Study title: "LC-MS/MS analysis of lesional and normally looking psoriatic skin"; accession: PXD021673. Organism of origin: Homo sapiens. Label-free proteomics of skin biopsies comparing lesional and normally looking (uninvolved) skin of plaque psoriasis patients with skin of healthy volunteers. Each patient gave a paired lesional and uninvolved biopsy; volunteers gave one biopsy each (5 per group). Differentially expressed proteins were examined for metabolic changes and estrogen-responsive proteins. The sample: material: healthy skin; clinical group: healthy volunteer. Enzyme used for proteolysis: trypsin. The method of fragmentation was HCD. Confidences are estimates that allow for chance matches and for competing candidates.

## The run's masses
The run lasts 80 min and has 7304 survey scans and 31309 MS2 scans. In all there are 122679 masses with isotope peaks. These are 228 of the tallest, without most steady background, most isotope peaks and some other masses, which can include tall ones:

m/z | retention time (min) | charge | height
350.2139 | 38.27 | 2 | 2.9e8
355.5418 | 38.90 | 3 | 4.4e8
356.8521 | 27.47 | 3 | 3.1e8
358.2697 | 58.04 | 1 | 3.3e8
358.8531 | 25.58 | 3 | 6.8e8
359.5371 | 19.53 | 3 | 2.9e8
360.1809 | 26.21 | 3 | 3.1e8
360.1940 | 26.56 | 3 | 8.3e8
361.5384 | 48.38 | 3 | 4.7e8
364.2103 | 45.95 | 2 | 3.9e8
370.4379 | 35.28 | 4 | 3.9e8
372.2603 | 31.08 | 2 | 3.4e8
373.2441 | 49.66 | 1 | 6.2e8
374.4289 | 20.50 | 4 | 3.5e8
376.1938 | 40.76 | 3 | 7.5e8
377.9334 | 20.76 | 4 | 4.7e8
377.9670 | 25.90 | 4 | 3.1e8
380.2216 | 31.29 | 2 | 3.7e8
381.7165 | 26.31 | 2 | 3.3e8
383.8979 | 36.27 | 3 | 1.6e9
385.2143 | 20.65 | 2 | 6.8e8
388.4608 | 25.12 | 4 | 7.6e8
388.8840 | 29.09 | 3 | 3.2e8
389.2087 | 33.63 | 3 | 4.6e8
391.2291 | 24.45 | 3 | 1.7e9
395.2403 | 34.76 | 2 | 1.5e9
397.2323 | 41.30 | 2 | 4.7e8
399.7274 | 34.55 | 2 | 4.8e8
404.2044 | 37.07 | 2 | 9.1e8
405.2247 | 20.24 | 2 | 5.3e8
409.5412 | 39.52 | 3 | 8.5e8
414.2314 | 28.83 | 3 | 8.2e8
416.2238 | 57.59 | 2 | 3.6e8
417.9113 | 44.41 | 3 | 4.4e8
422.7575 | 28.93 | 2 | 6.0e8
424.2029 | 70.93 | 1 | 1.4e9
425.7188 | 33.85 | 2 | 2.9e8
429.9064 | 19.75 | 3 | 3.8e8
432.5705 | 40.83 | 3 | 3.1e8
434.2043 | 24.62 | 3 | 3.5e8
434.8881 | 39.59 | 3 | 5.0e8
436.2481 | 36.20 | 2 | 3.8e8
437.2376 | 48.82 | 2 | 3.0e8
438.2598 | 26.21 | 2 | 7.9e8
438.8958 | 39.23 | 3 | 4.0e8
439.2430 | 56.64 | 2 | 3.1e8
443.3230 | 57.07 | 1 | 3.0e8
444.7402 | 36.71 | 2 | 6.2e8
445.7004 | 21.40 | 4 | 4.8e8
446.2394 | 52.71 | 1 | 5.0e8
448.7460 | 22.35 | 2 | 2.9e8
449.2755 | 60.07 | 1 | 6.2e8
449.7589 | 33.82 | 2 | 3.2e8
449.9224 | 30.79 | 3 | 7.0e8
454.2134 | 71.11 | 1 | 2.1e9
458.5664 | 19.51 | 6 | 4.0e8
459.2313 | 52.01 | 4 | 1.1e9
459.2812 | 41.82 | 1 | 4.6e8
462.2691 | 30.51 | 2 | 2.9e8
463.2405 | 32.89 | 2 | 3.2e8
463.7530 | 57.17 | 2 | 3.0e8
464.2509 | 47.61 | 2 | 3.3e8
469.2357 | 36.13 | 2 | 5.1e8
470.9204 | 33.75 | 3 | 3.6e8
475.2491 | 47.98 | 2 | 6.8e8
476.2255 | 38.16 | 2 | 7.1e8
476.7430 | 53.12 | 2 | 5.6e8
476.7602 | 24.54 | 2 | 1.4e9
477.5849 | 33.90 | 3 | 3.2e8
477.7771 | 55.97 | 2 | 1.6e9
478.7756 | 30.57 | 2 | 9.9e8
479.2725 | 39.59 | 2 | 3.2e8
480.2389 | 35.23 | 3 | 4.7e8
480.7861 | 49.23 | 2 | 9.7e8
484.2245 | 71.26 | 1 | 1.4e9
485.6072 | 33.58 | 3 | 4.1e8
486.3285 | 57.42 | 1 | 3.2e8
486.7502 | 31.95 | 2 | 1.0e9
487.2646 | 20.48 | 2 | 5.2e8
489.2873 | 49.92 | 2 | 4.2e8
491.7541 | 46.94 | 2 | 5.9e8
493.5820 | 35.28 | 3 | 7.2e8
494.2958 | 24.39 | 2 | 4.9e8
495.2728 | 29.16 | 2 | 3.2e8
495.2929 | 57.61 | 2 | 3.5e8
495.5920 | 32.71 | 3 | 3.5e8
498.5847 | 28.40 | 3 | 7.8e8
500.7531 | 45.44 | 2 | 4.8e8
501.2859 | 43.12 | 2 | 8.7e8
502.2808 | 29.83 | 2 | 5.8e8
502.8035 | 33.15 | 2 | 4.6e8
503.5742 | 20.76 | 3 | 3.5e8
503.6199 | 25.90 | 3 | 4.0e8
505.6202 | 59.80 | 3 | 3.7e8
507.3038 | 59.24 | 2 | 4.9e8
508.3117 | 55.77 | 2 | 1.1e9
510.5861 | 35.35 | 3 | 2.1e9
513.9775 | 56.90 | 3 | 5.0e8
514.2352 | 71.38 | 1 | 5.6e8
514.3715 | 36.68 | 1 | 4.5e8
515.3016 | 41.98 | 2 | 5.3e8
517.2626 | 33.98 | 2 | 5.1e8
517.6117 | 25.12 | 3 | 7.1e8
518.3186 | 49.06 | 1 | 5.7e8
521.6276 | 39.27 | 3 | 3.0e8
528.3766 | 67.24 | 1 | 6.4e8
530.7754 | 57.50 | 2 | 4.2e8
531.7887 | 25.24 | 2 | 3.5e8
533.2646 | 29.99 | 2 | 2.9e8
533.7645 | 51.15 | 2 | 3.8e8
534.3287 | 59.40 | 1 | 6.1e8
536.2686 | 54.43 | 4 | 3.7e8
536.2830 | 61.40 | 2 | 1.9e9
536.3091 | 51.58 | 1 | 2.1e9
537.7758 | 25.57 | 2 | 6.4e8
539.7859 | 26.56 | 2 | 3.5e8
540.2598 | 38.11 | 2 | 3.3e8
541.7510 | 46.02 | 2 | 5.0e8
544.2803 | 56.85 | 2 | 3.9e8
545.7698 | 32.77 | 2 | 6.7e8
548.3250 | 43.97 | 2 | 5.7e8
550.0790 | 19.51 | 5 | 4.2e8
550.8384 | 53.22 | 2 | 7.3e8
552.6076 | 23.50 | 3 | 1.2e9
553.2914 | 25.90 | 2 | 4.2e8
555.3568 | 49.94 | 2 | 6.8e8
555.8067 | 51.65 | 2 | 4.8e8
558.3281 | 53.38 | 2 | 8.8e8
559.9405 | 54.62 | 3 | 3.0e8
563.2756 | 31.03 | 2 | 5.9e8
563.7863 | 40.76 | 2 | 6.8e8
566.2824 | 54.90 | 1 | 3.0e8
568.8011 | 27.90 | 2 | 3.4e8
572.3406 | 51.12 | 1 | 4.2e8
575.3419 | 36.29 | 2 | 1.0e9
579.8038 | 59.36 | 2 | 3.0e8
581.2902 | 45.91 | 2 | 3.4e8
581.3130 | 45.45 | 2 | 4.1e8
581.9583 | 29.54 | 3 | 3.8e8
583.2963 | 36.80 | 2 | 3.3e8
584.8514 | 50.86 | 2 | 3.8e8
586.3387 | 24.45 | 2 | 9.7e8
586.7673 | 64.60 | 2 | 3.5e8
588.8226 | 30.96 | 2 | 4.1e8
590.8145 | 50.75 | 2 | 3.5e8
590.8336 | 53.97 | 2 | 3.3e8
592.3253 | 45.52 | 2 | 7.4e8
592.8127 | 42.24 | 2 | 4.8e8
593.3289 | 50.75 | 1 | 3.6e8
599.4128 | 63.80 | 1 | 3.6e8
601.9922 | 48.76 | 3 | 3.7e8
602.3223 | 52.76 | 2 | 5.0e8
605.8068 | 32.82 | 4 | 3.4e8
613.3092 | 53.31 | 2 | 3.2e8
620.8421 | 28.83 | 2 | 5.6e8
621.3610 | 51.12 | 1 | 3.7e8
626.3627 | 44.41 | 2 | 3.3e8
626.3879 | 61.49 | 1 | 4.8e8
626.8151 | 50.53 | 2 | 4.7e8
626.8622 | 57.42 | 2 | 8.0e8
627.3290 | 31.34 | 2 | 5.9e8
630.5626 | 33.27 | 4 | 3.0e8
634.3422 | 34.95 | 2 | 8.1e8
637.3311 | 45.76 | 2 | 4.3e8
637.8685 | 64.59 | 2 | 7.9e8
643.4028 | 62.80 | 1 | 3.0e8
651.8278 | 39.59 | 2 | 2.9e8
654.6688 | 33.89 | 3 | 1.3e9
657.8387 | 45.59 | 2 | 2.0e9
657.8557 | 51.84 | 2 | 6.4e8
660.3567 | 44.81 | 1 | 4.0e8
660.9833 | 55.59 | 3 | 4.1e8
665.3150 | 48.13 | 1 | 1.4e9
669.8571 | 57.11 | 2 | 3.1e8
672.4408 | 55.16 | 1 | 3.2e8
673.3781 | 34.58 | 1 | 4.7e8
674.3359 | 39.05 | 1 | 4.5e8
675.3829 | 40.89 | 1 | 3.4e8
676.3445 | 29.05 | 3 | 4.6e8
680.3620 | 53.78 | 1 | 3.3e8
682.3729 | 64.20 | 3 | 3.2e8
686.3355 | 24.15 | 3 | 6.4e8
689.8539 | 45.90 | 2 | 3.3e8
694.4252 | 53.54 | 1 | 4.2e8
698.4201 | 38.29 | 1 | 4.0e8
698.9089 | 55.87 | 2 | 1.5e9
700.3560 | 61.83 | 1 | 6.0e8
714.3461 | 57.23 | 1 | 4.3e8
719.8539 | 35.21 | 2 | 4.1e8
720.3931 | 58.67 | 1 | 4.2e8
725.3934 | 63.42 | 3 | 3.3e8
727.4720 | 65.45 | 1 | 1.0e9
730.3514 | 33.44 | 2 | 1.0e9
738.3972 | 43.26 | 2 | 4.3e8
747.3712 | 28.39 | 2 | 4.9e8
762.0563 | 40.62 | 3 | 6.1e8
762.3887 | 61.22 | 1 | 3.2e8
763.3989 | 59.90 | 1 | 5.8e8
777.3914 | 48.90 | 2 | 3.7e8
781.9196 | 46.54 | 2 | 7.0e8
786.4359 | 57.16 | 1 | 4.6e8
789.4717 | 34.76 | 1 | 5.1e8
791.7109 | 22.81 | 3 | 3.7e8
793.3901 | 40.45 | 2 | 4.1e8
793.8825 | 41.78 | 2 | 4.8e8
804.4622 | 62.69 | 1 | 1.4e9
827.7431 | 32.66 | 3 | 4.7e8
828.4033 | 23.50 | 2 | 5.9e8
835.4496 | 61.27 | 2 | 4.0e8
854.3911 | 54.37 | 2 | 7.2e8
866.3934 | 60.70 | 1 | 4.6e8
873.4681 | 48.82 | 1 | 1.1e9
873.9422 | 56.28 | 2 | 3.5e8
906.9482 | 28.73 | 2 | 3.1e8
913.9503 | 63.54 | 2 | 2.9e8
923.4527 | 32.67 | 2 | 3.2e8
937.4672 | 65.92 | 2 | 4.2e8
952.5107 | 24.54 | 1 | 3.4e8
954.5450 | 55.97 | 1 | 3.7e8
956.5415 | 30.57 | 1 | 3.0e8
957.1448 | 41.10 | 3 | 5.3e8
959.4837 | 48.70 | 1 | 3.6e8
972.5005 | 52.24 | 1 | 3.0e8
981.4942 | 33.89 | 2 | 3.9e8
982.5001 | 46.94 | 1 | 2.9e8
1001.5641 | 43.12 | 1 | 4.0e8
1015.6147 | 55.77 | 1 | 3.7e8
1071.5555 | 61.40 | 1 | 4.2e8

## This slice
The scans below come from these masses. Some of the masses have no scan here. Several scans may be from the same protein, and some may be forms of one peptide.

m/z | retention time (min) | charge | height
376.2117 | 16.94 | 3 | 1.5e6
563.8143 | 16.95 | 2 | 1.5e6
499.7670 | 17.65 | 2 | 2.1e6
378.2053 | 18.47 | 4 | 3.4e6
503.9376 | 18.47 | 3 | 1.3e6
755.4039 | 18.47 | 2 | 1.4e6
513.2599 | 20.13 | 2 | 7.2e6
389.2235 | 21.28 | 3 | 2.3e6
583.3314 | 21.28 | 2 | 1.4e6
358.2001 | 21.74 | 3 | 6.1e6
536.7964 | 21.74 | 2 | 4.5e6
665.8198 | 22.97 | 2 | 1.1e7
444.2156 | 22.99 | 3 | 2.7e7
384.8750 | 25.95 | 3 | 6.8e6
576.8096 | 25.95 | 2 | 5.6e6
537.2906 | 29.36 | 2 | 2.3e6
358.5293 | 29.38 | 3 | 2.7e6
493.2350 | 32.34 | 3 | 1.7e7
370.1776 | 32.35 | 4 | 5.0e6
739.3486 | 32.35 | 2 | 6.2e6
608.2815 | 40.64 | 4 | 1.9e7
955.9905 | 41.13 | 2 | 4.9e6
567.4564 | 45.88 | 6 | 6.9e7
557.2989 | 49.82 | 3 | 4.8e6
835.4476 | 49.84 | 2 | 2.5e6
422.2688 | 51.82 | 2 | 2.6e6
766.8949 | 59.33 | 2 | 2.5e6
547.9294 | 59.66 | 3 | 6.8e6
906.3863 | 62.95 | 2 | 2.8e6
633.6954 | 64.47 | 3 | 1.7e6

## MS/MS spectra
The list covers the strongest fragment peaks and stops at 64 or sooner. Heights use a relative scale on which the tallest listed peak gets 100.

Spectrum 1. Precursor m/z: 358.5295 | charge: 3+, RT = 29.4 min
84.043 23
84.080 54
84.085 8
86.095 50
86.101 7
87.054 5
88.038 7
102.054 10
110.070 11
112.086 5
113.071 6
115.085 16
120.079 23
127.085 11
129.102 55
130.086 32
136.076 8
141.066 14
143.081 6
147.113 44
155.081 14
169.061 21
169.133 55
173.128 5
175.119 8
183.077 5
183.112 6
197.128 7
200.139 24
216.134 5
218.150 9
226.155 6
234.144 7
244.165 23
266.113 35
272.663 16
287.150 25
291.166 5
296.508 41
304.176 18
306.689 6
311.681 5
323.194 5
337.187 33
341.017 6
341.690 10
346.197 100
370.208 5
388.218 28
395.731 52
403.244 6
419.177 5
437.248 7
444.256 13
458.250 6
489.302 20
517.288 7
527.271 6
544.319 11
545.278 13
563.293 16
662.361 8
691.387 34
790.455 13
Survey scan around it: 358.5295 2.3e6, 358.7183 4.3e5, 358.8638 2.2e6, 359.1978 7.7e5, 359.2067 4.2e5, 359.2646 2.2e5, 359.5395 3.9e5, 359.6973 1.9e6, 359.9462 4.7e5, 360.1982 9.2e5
Top hit: EGPVFRPGSK, probability 0.99
Source protein: Desmoglein-1 (DSG1, Q02413)
Annotation: 84.04 is imm E-H2O; 84.08 is imm K-NH3; 102.05 is a1; 112.09 is imm R-NH3; 120.08 is imm F; 127.09 is int GP-CO; 129.10 is y1-H2O; 130.09 is y1-NH3; 147.11 is y1; 155.08 is int GP; 169.06 is b2-H2O; 169.13 is int PV-CO; 197.13 is int PV; 216.13 is y2-H2O; 234.14 is y2; 266.11 is b3-H2O; 272.66 is y5++; 291.17 is y3; 296.51 is y8+++; 304.18 is int FR; 346.20 is y6++; 370.21 is y4-H2O; 388.22 is y4; 395.73 is y7++; 403.24 is int VFR; 444.26 is y8++; 458.25 is int FRPG; 544.32 is y5; 691.39 is y6; 790.46 is y7

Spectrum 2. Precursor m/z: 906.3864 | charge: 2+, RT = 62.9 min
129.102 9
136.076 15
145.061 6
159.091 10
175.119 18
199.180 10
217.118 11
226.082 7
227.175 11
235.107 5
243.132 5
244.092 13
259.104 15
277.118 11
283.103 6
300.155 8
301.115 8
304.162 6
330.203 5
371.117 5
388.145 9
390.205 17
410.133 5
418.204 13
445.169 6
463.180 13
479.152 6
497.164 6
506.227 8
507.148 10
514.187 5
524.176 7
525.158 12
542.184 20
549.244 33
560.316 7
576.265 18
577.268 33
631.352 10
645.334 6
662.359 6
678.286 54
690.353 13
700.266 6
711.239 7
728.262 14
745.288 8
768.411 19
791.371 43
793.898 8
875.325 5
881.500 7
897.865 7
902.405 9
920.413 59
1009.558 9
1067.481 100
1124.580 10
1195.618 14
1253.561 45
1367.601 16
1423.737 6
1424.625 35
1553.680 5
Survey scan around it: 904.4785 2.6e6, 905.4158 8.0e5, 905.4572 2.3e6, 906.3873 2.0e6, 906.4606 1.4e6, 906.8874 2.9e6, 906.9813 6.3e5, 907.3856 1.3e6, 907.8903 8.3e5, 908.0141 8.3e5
Top hit: SGNEGNWFEIEMNER, probability 0.99
Source protein: Desmoglein-1 (DSG1, Q02413)
Annotation: 145.06 is b2; 159.09 is imm W; 175.12 is y1; 226.08 is int NE-H2O; 243.13 is int EI; 244.09 is int NE; 259.10 is b3; 277.12 is int FE; 283.10 is int GNE-H2O; 301.12 is int GNE; 304.16 is y2; 371.12 is b4-NH3; 388.15 is b4; 390.21 is int FEI; 418.20 is y3; 445.17 is b5; 542.18 is b6-NH3; 549.24 is y4; 678.29 is y5; 728.26 is b7-NH3; 745.29 is b7; 791.37 is y6; 875.33 is b8-NH3; 897.87 is precursor-NH3++; 902.41 is y7-H2O; 920.41 is y7; 1067.48 is y8; 1253.56 is y9; 1367.60 is y10; 1424.63 is y11; 1553.68 is y12

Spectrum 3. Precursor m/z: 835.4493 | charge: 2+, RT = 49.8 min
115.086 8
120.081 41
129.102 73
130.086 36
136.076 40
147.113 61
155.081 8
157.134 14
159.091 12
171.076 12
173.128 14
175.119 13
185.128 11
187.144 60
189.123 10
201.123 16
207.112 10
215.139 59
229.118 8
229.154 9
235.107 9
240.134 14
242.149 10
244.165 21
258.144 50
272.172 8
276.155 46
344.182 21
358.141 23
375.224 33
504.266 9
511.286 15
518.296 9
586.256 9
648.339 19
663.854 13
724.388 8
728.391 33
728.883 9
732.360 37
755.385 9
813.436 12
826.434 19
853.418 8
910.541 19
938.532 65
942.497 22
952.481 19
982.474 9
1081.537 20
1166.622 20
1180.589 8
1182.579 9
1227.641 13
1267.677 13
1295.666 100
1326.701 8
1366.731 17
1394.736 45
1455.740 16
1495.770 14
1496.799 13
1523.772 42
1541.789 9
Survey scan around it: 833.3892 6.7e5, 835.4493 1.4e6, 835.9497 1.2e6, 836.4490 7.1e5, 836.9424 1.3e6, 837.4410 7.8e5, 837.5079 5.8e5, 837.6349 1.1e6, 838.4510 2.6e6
Top hit: TLEVERPLPMEVEK, probability 0.99
Source protein: Hepatoma-derived growth factor (HDGF, P51858)
Annotation: 129.10 is y1-H2O; 130.09 is y1-NH3; 147.11 is y1; 187.14 is a2; 201.12 is int EV-CO; 215.14 is b2; 229.12 is int EV; 258.14 is y2-H2O; 276.16 is y2; 344.18 is b3; 358.14 is int PME; 375.22 is y3; 504.27 is y4; 518.30 is b9++; 586.26 is int PMEVE; 648.34 is b11++; 663.85 is y11++; 728.39 is b6; 732.36 is y6; 826.43 is precursor-H2O++; 910.54 is a8; 938.53 is b8; 942.50 is y8; 1166.62 is b10; 1227.64 is y10; 1267.68 is a11; 1295.67 is b11; 1326.70 is y11; 1366.73 is a12; 1394.74 is b12; 1455.74 is y12; 1523.77 is b13

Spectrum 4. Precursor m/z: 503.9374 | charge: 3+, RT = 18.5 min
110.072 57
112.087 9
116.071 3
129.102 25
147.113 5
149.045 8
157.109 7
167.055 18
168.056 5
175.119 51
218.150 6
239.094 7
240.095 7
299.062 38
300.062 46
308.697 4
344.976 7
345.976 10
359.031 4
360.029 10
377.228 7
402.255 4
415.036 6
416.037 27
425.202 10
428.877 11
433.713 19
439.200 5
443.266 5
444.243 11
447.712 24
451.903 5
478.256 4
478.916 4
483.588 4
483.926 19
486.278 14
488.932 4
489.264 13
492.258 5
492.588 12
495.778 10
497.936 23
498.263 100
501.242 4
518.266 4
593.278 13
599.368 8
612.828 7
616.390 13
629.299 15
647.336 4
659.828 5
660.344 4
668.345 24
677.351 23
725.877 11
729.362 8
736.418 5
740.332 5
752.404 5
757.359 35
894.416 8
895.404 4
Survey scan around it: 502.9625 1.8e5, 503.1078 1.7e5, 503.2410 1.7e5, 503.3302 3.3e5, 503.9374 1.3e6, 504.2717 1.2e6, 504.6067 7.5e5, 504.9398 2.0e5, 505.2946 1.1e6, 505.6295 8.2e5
Top hit: RENTQQHITARR, probability 0.99
Source protein: Cathepsin G (CTSG, P08311)
Annotation: 110.07 is imm H; 112.09 is imm R-NH3; 157.11 is y1-H2O; 175.12 is y1; 308.70 is y5++; 377.23 is y6++; 402.26 is y3; 439.20 is b7-NH3++; 447.71 is b7++; 451.90 is y11+++; 486.28 is y4-NH3; 497.94 is precursor-H2O+++; 498.26 is precursor-NH3+++; 501.24 is b4; 599.37 is y5-NH3; 612.83 is y10++; 616.39 is y5; 629.30 is b5; 659.83 is b11-NH3++; 668.35 is b11++; 677.35 is y11++; 729.36 is a6; 736.42 is y6-NH3; 740.33 is b6-NH3; 757.36 is b6; 894.42 is b7

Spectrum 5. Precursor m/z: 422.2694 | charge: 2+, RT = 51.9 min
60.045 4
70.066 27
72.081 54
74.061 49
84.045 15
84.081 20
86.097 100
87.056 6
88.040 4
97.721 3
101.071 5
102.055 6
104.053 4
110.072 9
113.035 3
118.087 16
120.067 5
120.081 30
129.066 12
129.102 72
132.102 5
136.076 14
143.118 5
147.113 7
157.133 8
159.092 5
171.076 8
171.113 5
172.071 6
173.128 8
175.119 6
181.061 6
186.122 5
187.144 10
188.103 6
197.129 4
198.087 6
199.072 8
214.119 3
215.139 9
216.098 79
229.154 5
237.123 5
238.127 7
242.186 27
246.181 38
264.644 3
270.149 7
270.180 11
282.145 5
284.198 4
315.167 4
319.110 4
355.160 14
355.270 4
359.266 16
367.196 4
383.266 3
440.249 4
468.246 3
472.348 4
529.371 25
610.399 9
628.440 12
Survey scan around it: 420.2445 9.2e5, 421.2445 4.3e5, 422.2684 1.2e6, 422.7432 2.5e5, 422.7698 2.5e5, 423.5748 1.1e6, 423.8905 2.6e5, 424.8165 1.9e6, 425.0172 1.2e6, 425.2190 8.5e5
Top hit: TNVGILKV, probability 0.99
Source protein: Desmoglein-1 (DSG1, Q02413)
Annotation: 72.08 is imm V; 74.06 is a1; 84.08 is imm K-NH3; 86.10 is imm L/I; 87.06 is imm N; 118.09 is y1; 143.12 is int GI-CO; 171.11 is int GI; 186.12 is int NV-CO; 188.10 is a2; 198.09 is b2-H2O; 199.07 is b2-NH3; 214.12 is int NV; 216.10 is b2; 229.15 is y2-NH3; 242.19 is int LK; 246.18 is y2; 270.18 is int VGI; 284.20 is int GIL; 315.17 is b3; 355.16 is b4-NH3; 355.27 is int ILK; 359.27 is y3; 383.27 is int VGIL; 468.25 is b5-NH3; 472.35 is y4; 529.37 is y5; 628.44 is y6

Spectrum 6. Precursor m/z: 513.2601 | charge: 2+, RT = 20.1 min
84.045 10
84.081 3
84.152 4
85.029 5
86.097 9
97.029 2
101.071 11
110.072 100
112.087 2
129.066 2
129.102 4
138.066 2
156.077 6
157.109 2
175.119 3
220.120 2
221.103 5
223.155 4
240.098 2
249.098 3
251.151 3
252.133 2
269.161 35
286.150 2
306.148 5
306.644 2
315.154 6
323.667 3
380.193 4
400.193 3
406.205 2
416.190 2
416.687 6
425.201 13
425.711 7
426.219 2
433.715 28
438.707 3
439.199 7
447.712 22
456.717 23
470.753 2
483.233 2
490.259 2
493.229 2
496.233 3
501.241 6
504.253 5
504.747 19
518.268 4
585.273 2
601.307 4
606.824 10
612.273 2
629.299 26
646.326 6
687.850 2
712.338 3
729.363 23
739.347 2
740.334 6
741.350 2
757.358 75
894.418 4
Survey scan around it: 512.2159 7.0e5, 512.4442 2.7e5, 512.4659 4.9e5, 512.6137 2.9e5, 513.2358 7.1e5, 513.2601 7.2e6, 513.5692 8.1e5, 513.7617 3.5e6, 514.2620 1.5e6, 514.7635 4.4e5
Compared with scan 4, this peptide measures about 484.28 Da lighter. The peaks in common include that scan's b4, b5, b6, b7 and b7++.
Top hit: RENTQQHI, probability 0.99
Source protein: Cathepsin G (CTSG, P08311)
Annotation: 84.05 is imm E-H2O; 86.10 is imm L/I; 101.07 is imm Q; 110.07 is imm H; 112.09 is imm R-NH3; 251.15 is y2-H2O; 269.16 is y2; 286.15 is b2; 306.15 is b5-H2O++; 315.15 is b5++; 380.19 is y3-NH3; 400.19 is b3; 438.71 is b7-H2O++; 439.20 is b7-NH3++; 447.71 is b7++; 483.23 is b4-H2O; 501.24 is b4; 504.25 is precursor-H2O++; 504.75 is precursor-NH3++; 601.31 is a5; 612.27 is b5-NH3; 629.30 is b5; 729.36 is a6; 739.35 is b6-H2O; 740.33 is b6-NH3; 757.36 is b6; 894.42 is b7

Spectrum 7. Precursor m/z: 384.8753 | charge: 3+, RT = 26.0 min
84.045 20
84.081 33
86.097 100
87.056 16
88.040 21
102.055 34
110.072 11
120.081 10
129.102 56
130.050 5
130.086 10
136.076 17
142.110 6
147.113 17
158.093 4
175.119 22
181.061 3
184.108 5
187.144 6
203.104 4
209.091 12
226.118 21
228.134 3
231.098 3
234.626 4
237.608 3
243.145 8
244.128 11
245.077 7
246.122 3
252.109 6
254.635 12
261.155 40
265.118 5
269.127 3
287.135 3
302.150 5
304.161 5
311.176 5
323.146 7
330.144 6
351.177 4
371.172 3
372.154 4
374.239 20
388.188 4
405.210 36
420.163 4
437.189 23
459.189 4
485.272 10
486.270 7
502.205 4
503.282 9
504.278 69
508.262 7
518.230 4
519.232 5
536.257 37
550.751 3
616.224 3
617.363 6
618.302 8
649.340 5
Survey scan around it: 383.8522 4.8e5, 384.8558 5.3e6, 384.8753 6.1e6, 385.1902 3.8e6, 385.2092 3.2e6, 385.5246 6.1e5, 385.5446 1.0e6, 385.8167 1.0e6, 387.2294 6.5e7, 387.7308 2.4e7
Top hit: NAHNVIVTER, probability 0.99
Source protein: Desmoglein-1 (DSG1, Q02413)
Annotation: 84.05 is imm E-H2O; 86.10 is imm L/I; 87.06 is a1; 102.06 is imm E; 110.07 is imm H; 158.09 is a2; 175.12 is y1; 203.10 is int TE-CO; 231.10 is int TE; 244.13 is y4-NH3++; 252.11 is int HN; 287.14 is y2-NH3; 304.16 is y2; 323.15 is b3; 351.18 is int HNV; 405.21 is y3; 420.16 is b4-NH3; 437.19 is b4; 486.27 is y4-H2O; 504.28 is y4; 508.26 is a5; 519.23 is b5-NH3; 536.26 is b5; 617.36 is y5; 649.34 is b6

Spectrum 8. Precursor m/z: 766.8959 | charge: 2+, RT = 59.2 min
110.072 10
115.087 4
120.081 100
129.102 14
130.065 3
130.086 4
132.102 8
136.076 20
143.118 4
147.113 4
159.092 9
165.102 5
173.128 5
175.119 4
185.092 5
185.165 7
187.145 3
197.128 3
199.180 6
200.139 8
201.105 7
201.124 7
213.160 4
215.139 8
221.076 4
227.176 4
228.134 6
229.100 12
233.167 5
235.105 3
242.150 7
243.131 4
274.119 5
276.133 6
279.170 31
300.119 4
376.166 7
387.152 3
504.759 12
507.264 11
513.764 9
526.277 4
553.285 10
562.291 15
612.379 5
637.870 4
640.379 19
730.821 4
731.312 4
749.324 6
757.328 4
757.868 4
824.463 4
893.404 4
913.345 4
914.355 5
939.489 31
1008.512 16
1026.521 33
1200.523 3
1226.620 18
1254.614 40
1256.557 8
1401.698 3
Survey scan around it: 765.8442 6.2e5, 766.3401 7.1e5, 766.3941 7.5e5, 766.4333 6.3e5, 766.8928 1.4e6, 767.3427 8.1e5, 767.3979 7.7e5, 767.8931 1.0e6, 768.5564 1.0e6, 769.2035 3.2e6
Top hit: IIRQEPSDSPMFI, probability 0.99
Source protein: Desmoglein-1 (DSG1, Q02413)
Annotation: 120.08 is imm F; 132.10 is y1; 185.09 is int PS; 199.18 is a2; 201.11 is int PM-CO; 227.18 is b2; 229.10 is int PM; 279.17 is y2; 300.12 is int PSD; 376.17 is int PMF; 387.15 is int PSDS; 504.76 is b9-H2O++; 507.26 is y4; 513.76 is b9++; 553.29 is b10-H2O++; 562.29 is b10++; 612.38 is a5; 640.38 is b5; 824.46 is b7; 893.40 is y8; 939.49 is b8; 1008.51 is b9-H2O; 1026.52 is b9; 1226.62 is a11; 1254.61 is b11

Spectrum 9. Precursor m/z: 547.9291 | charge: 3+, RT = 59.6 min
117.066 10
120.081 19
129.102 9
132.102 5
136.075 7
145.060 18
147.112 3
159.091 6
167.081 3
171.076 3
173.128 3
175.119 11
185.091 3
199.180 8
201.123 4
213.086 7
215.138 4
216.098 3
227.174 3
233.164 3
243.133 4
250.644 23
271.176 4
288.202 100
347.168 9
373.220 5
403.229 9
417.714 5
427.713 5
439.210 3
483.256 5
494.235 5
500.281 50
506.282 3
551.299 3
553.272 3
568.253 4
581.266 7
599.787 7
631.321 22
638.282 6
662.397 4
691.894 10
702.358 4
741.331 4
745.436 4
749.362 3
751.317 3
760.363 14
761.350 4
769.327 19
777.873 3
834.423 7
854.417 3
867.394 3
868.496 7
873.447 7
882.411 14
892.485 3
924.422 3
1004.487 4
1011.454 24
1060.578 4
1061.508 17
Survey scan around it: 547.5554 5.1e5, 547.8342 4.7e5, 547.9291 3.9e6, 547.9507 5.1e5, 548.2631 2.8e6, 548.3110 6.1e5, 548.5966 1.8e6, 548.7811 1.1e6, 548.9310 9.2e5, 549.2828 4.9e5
Top hit: SGADLHGMLEMPDLR, probability 0.99
Source protein: Desmoglein-1 (DSG1, Q02413)
Annotation: 117.07 is a2; 145.06 is b2; 175.12 is y1; 185.09 is int PD-CO; 213.09 is int PD; 215.14 is int LE-CO; 216.10 is b3; 243.13 is int LE; 250.64 is y4++; 271.18 is y2-NH3; 288.20 is y2; 403.23 is y3; 439.21 is int LHGM; 483.26 is y4-NH3; 494.24 is y8-NH3++; 500.28 is y4; 553.27 is a6; 581.27 is b6; 599.79 is y10++; 631.32 is y5; 638.28 is b7; 741.33 is a8; 749.36 is y13++; 751.32 is b8-H2O; 760.36 is y6; 769.33 is b8; 777.87 is y14++; 854.42 is a9; 873.45 is y7; 882.41 is b9; 1004.49 is y8; 1011.45 is b10; 1061.51 is y9

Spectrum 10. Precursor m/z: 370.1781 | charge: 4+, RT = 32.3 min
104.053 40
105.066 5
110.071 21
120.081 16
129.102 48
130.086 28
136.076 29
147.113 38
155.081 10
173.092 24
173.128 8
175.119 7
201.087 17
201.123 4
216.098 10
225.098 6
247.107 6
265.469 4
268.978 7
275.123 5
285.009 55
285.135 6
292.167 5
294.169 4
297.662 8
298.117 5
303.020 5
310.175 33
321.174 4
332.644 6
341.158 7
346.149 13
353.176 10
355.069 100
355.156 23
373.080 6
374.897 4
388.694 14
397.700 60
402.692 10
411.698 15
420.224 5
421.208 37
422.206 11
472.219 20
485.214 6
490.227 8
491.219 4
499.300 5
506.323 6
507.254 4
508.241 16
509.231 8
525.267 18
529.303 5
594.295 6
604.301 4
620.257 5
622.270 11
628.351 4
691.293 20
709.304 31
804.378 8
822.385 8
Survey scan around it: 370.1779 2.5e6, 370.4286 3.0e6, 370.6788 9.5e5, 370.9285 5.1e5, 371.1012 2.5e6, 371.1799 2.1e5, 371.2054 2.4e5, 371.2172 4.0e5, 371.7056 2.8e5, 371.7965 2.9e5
Top hit: AEFHHSIMSQYK, probability 0.99
Source protein: Desmoglein-1 (DSG1, Q02413)
Annotation: 104.05 is imm M; 110.07 is imm H; 120.08 is imm F; 129.10 is y1-H2O; 130.09 is y1-NH3; 136.08 is imm Y; 147.11 is y1; 173.09 is a2; 173.13 is int SI-CO; 201.09 is b2; 201.12 is int SI; 216.10 is int SQ; 225.10 is int HS; 275.12 is int HH; 285.14 is int FH; 292.17 is y2-H2O; 310.18 is y2; 346.15 is b6-H2O++; 355.16 is b6++; 402.69 is b7-H2O++; 411.70 is b7++; 420.22 is y3-H2O; 421.21 is y3-NH3; 485.21 is b4; 507.25 is y4-H2O; 508.24 is y4-NH3; 525.27 is y4; 622.27 is b5; 691.29 is b6-H2O; 709.30 is b6; 804.38 is b7-H2O; 822.39 is b7

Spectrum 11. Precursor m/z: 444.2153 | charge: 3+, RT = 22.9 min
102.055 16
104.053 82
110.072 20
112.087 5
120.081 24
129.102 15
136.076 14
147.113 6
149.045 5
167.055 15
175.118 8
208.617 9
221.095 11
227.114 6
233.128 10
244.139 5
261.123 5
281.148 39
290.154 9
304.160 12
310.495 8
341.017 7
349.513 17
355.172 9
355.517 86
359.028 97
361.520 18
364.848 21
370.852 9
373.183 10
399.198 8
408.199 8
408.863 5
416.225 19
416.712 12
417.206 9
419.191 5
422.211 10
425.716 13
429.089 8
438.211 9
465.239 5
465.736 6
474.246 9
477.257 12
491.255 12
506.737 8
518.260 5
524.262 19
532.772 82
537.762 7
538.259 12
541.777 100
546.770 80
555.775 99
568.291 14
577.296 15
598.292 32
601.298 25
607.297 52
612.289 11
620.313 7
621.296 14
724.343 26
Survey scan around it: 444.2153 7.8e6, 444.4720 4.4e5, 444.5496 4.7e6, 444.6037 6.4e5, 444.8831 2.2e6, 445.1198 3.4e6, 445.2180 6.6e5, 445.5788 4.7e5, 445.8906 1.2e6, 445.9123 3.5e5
Top hit: ESRPHSRPYMA, probability 0.99
Source protein: Cathepsin G (CTSG, P08311)
Annotation: 102.06 is a1; 104.05 is imm M; 110.07 is imm H; 112.09 is imm R-NH3; 136.08 is imm Y; 221.10 is y2; 355.17 is b3-H2O; 373.18 is b3; 416.71 is b7-H2O++; 417.21 is b7-NH3++; 425.72 is b7++; 438.21 is precursor-H2O+++; 465.24 is b8-H2O++; 465.74 is b8-H2O++ 13C; 474.25 is b8++; 546.77 is b9-H2O++; 555.78 is b9++; 601.30 is y10++; 607.30 is b5; 612.29 is b10-H2O++; 621.30 is b10++; 724.34 is y6

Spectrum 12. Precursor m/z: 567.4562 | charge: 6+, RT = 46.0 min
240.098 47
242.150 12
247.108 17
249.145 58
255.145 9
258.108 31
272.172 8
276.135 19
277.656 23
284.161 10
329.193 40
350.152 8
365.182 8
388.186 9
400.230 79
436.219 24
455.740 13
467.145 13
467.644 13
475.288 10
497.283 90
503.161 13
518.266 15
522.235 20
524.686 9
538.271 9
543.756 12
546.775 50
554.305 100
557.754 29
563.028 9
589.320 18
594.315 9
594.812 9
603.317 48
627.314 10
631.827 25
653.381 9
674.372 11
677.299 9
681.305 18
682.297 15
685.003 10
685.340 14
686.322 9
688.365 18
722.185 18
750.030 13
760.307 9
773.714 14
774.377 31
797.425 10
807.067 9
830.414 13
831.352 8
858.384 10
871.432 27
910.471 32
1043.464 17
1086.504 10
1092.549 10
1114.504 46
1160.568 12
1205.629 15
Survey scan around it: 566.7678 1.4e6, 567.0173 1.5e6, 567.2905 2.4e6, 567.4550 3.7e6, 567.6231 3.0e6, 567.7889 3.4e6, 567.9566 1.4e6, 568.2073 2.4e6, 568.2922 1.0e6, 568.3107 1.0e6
Top hit: no confident match

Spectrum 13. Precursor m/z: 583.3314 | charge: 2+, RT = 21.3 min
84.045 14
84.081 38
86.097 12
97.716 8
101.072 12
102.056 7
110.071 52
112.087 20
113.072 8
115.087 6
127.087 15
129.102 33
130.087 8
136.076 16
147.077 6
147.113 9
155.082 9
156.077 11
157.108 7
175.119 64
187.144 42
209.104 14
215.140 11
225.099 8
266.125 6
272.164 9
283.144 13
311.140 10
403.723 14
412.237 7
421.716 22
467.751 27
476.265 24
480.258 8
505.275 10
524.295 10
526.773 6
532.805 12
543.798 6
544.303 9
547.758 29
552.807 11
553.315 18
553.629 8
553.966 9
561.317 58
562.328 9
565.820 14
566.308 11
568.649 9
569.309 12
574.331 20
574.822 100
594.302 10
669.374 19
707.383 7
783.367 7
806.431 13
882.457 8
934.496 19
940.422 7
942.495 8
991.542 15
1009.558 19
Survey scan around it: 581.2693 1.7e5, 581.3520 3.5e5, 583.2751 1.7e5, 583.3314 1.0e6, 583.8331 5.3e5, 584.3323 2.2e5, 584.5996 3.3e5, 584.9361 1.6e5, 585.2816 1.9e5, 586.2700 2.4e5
Top hit: TLGAHNIQRR, probability 0.99
Source protein: Cathepsin G (CTSG, P08311)
Annotation: 84.05 is imm Q-NH3; 86.10 is imm L/I; 101.07 is imm Q; 110.07 is imm H; 112.09 is imm R-NH3; 157.11 is y1-H2O; 175.12 is y1; 187.14 is a2; 209.10 is int AH; 215.14 is b2; 266.13 is int GAH; 272.16 is b3; 403.72 is y6-NH3++; 412.24 is y6++; 467.75 is y8-NH3++; 476.27 is y8++; 480.26 is b5; 524.30 is y9-NH3++; 532.81 is y9++; 566.31 is a6; 574.33 is precursor-H2O++; 574.82 is precursor-NH3++; 594.30 is b6; 669.37 is y5-NH3; 707.38 is b7; 806.43 is y6-NH3; 934.50 is y8-NH3; 991.54 is b9

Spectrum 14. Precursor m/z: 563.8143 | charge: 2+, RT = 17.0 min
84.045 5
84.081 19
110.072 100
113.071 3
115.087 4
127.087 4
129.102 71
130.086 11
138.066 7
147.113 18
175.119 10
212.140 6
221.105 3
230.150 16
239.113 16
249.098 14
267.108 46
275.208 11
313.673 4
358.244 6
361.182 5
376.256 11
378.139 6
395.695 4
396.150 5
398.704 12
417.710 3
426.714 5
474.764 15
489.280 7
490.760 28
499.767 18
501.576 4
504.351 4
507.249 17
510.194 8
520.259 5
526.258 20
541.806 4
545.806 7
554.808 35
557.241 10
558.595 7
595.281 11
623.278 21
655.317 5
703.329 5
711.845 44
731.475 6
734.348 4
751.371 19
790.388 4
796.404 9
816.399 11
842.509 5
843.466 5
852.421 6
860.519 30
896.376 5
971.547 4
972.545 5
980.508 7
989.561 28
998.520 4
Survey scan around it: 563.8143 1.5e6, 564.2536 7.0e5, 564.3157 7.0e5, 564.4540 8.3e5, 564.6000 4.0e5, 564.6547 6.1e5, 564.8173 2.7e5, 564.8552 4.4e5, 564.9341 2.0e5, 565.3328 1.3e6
Top hit: HEENLKTKK, probability 0.99
Source protein: Large ribosomal subunit protein uL29 (RPL35, P42766)
Annotation: 84.05 is imm E-H2O; 84.08 is imm K-NH3; 110.07 is imm H; 129.10 is y1-H2O; 130.09 is y1-NH3; 147.11 is y1; 212.14 is int KT-H2O; 230.15 is int KT; 239.11 is a2; 249.10 is b2-H2O; 267.11 is b2; 275.21 is y2; 358.24 is y3-H2O; 376.26 is y3; 378.14 is b3-H2O; 396.15 is b3; 417.71 is b7-H2O++; 426.71 is b7++; 490.76 is b8++; 504.35 is y4; 510.19 is b4; 554.81 is precursor-H2O++; 595.28 is a5; 623.28 is b5; 731.48 is y6; 734.35 is b6-NH3; 751.37 is b6; 842.51 is y7-H2O; 852.42 is b7; 860.52 is y7; 971.55 is y8-H2O; 972.55 is y8-H2O 13C; 980.51 is b8; 989.56 is y8

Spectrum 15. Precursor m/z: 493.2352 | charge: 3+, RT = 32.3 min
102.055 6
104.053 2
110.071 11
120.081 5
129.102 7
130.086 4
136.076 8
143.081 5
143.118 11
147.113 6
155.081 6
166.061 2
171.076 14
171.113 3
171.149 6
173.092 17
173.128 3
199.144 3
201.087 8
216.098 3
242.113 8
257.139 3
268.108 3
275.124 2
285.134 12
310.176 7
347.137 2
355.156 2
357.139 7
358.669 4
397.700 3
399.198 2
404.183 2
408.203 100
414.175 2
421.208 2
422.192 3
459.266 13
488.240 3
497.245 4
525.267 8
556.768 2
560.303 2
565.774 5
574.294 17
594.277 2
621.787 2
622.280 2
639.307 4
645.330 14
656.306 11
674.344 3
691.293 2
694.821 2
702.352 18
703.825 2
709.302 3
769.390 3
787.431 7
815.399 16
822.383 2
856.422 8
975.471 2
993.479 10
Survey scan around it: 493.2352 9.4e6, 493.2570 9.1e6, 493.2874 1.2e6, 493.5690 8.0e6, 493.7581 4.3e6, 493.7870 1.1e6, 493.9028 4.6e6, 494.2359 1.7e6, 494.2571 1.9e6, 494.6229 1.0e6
The same neutral mass as scan 10, in a different charge state and at about the same time. Shared peaks include scan 10's b2, b6, b6++, b7, y1, y2 and y4.
Top hit: AEFHHSIMSQYK, probability 0.99
Source protein: Desmoglein-1 (DSG1, Q02413)
Annotation: 102.06 is imm E; 104.05 is imm M; 110.07 is imm H; 120.08 is imm F; 129.10 is y1-H2O; 130.09 is y1-NH3; 136.08 is imm Y; 147.11 is y1; 173.09 is a2; 201.09 is b2; 310.18 is y2; 347.14 is int MSQ; 355.16 is b6++; 414.18 is int EFH; 421.21 is y3-NH3; 422.19 is int FHH; 488.24 is y8-H2O++; 497.25 is y8++; 525.27 is y4; 556.77 is y9-H2O++; 565.77 is y9++; 639.31 is y10++; 656.31 is y5; 691.29 is b6-H2O; 694.82 is y11-H2O++; 703.83 is y11++; 709.30 is b6; 769.39 is y6; 822.38 is b7; 856.42 is y7; 975.47 is y8-H2O; 993.48 is y8

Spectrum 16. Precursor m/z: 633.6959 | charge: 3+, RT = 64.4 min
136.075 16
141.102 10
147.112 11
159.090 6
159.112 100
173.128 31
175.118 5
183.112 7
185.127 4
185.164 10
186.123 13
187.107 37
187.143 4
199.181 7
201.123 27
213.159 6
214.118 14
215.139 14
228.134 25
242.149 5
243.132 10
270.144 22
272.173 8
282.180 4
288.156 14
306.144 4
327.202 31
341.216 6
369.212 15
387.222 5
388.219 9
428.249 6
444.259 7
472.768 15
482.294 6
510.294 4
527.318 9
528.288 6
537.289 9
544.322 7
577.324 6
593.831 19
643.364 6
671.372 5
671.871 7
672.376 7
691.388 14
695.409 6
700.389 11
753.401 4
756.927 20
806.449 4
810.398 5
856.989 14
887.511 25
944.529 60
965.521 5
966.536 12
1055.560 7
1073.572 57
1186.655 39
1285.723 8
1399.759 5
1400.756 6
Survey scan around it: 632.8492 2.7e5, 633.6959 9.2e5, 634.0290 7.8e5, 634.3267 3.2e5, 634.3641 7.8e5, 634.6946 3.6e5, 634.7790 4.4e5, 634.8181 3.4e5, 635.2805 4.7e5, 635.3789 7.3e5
Relative to scan 1, this peptide measures about 825.50 Da heavier. Recurring here: scan 1's y1, y4, y5, y6 and y8++.
Top hit: SVTVLNVIEGPVFRPGSK, probability 0.99
Source protein: Desmoglein-1 (DSG1, Q02413)
Annotation: 147.11 is y1; 159.11 is a2; 173.13 is int VT-CO; 183.11 is int VT-H2O; 185.16 is int VL-CO; 186.12 is int NV-CO; 187.11 is b2; 201.12 is int VT; 213.16 is int VL; 214.12 is int NV; 215.14 is int IE-CO; 228.13 is int LN; 243.13 is int IE; 270.14 is b3-H2O; 288.16 is b3; 327.20 is int VLN; 369.21 is b4-H2O; 387.22 is b4; 388.22 is y4; 428.25 is int TVLN; 444.26 is y8++; 472.77 is y9++; 482.29 is b5-H2O; 528.29 is y10-H2O++; 537.29 is y10++; 544.32 is y5; 593.83 is y11++; 643.36 is y12++; 691.39 is y6; 695.41 is b7-H2O; 700.39 is y13++; 756.93 is y14++; 856.99 is y16++; 887.51 is y8; 944.53 is y9; 1055.56 is y10-H2O; 1073.57 is y10; 1186.66 is y11; 1285.72 is y12; 1399.76 is y13; 1400.76 is y13 13C

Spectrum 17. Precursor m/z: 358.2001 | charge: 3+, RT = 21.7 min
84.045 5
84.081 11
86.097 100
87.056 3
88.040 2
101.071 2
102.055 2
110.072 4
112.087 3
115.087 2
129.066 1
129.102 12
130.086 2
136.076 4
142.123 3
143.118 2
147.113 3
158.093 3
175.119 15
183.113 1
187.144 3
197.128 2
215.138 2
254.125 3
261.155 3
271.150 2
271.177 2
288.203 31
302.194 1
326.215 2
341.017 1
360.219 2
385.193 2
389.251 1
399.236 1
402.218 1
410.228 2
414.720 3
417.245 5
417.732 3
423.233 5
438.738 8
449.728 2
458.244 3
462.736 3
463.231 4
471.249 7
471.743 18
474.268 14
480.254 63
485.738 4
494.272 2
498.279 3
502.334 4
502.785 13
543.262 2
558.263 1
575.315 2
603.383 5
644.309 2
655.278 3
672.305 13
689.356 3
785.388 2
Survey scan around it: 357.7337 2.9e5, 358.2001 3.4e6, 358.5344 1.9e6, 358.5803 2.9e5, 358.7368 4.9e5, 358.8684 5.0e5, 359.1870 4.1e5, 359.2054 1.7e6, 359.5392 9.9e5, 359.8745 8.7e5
Top hit: INRNTGEIR, probability 0.99
Source protein: Desmoglein-1 (DSG1, Q02413)
Annotation: 84.05 is imm E-H2O; 86.10 is imm L/I; 87.06 is imm N; 102.06 is imm E; 112.09 is imm R-NH3; 158.09 is y1-NH3; 175.12 is y1; 271.15 is int NR; 271.18 is y2-NH3; 288.20 is y2; 385.19 is int NRN; 399.24 is y3-H2O; 414.72 is y7-NH3++; 417.25 is y3; 423.23 is y7++; 471.25 is y8-H2O++; 471.74 is y8-NH3++; 474.27 is y4; 480.25 is y8++; 498.28 is b4; 575.32 is y5; 689.36 is y6; 785.39 is b7

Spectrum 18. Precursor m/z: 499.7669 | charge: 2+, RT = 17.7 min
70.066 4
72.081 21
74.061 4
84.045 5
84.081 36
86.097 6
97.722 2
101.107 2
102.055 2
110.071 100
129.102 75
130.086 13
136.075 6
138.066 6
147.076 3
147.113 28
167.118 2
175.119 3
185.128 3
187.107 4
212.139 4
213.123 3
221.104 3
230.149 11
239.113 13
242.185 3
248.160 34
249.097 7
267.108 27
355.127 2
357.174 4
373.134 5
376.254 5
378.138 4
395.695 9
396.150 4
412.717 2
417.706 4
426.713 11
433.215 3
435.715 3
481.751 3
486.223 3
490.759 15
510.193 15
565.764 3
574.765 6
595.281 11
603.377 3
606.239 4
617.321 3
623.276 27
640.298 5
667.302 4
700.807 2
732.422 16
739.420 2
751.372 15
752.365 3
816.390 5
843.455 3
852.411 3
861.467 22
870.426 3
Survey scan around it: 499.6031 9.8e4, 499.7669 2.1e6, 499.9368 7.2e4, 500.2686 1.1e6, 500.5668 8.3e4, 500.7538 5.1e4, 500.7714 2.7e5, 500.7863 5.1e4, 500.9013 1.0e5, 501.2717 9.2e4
Against scan 14, this peptide measures about 128.09 Da lighter. Recurring here: scan 14's b2, b3, b4, b5, b6, b7, b7++ and y1. Moved by the same mass: scan 14's y3 to 248.16 (y2 here), y4 to 376.25 (y3 here), y6 to 603.38 (y5 here), y7 to 732.42 (y6 here), y8 to 861.47 (y7 here).
Top hit: HEENLKTK, probability 0.99
Source protein: Large ribosomal subunit protein uL29 (RPL35, P42766)
Annotation: 74.06 is imm T; 84.05 is imm E-H2O; 84.08 is imm K-NH3; 86.10 is imm L/I; 101.11 is imm K; 102.06 is imm E; 110.07 is imm H; 129.10 is y1-H2O; 130.09 is y1-NH3; 147.11 is y1; 230.15 is y2-H2O; 239.11 is a2; 242.19 is int LK; 248.16 is y2; 249.10 is b2-H2O; 267.11 is b2; 355.13 is int EEN-H2O; 357.17 is int ENL; 373.13 is int EEN; 376.25 is y3; 378.14 is b3-H2O; 396.15 is b3; 417.71 is b7-H2O++; 426.71 is b7++; 490.76 is precursor-H2O++; 510.19 is b4; 595.28 is a5; 603.38 is y5; 623.28 is b5; 732.42 is y6; 751.37 is b6; 843.46 is y7-H2O; 852.41 is b7; 861.47 is y7

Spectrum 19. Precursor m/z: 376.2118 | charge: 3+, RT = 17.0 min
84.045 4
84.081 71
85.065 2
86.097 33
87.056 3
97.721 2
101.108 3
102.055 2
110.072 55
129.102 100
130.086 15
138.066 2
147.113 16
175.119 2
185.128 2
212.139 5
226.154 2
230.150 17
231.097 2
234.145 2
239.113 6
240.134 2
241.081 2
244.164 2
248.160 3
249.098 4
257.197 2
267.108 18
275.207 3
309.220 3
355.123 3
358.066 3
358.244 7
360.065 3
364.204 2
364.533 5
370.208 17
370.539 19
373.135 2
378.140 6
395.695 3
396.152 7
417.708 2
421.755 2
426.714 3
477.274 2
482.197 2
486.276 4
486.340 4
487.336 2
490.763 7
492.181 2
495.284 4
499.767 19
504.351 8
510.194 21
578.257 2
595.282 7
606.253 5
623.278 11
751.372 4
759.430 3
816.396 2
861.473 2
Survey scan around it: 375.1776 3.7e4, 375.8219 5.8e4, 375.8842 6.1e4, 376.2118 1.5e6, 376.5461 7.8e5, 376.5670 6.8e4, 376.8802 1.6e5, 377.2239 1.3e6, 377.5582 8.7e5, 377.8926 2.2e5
The same neutral mass as scan 14, in a different charge state and at about the same time. Shared peaks include that scan's b4, b5, b6, b7++, b8++, y1, y2 and y4.
Top hit: HEENLKTKK, probability 0.99
Source protein: Large ribosomal subunit protein uL29 (RPL35, P42766)
Annotation: 84.05 is imm E-H2O; 84.08 is imm K-NH3; 86.10 is imm L/I; 87.06 is imm N; 101.11 is imm K; 102.06 is imm E; 110.07 is imm H; 129.10 is y1-H2O; 130.09 is y1-NH3; 147.11 is y1; 212.14 is int KT-H2O; 230.15 is int KT; 239.11 is a2; 244.16 is y4-NH3++; 249.10 is b2-H2O; 257.20 is y2-H2O; 267.11 is b2; 275.21 is y2; 309.22 is y5++; 355.12 is int EEN-H2O; 358.24 is y3-H2O; 370.21 is precursor-H2O+++; 370.54 is precursor-NH3+++; 373.14 is int EEN; 378.14 is b3-H2O; 396.15 is b3; 417.71 is b7-H2O++; 421.76 is y7-H2O++; 426.71 is b7++; 482.20 is a4; 486.28 is y8-H2O++; 486.34 is y4-H2O; 490.76 is b8++; 492.18 is b4-H2O; 495.28 is y8++; 504.35 is y4; 510.19 is b4; 595.28 is a5; 606.25 is b5-NH3; 623.28 is b5; 751.37 is b6

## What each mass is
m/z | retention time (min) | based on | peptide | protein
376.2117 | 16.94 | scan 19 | HEENLKTKK | RPL35
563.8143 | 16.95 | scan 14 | HEENLKTKK | RPL35
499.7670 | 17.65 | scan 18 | HEENLKTK | RPL35
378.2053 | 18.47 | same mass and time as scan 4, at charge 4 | RENTQQHITARR | CTSG
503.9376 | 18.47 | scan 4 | RENTQQHITARR | CTSG
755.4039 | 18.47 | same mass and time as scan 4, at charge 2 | RENTQQHITARR | CTSG
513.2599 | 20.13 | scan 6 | RENTQQHI | CTSG
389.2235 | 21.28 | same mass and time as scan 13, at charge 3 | TLGAHNIQRR | CTSG
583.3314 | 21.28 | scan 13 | TLGAHNIQRR | CTSG
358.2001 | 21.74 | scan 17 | INRNTGEIR | DSG1
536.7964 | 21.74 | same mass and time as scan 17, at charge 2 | INRNTGEIR | DSG1
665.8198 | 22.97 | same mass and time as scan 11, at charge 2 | ESRPHSRPYMA | CTSG
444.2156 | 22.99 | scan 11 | ESRPHSRPYMA | CTSG
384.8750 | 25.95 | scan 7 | NAHNVIVTER | DSG1
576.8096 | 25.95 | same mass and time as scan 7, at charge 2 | NAHNVIVTER | DSG1
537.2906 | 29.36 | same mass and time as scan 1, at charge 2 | EGPVFRPGSK | DSG1
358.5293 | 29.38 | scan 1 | EGPVFRPGSK | DSG1
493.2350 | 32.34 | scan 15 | AEFHHSIMSQYK | DSG1
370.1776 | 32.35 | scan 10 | AEFHHSIMSQYK | DSG1
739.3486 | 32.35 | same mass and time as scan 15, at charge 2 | AEFHHSIMSQYK | DSG1
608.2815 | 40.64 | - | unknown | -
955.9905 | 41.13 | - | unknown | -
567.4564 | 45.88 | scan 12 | unknown | -
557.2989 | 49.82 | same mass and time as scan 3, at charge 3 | TLEVERPLPMEVEK | HDGF
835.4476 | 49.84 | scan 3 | TLEVERPLPMEVEK | HDGF
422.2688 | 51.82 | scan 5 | TNVGILKV | DSG1
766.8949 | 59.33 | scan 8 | IIRQEPSDSPMFI | DSG1
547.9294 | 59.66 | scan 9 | SGADLHGMLEMPDLR | DSG1
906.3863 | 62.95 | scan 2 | SGNEGNWFEIEMNER | DSG1
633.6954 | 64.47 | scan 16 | SVTVLNVIEGPVFRPGSK | DSG1

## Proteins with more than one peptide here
- Scans 1, 2, 5, 7, 8, 9, 10, 15, 16 and 17: 9 peptides of Desmoglein-1 (DSG1, Q02413). These scans cover residues 198-219, 311-333, 355-366, 373-390, 873-887 and 945-954 of its 1049 residues.
- Scans 4, 6, 11 and 13: 4 peptides of Cathepsin G (CTSG, P08311). These scans cover residues 26-36 and 73-93 of its 255 residues.
- Scans 14, 18 and 19: 2 peptides of Large ribosomal subunit protein uL29 (RPL35, P42766). These scans cover residues 98-106 of its 123 residues.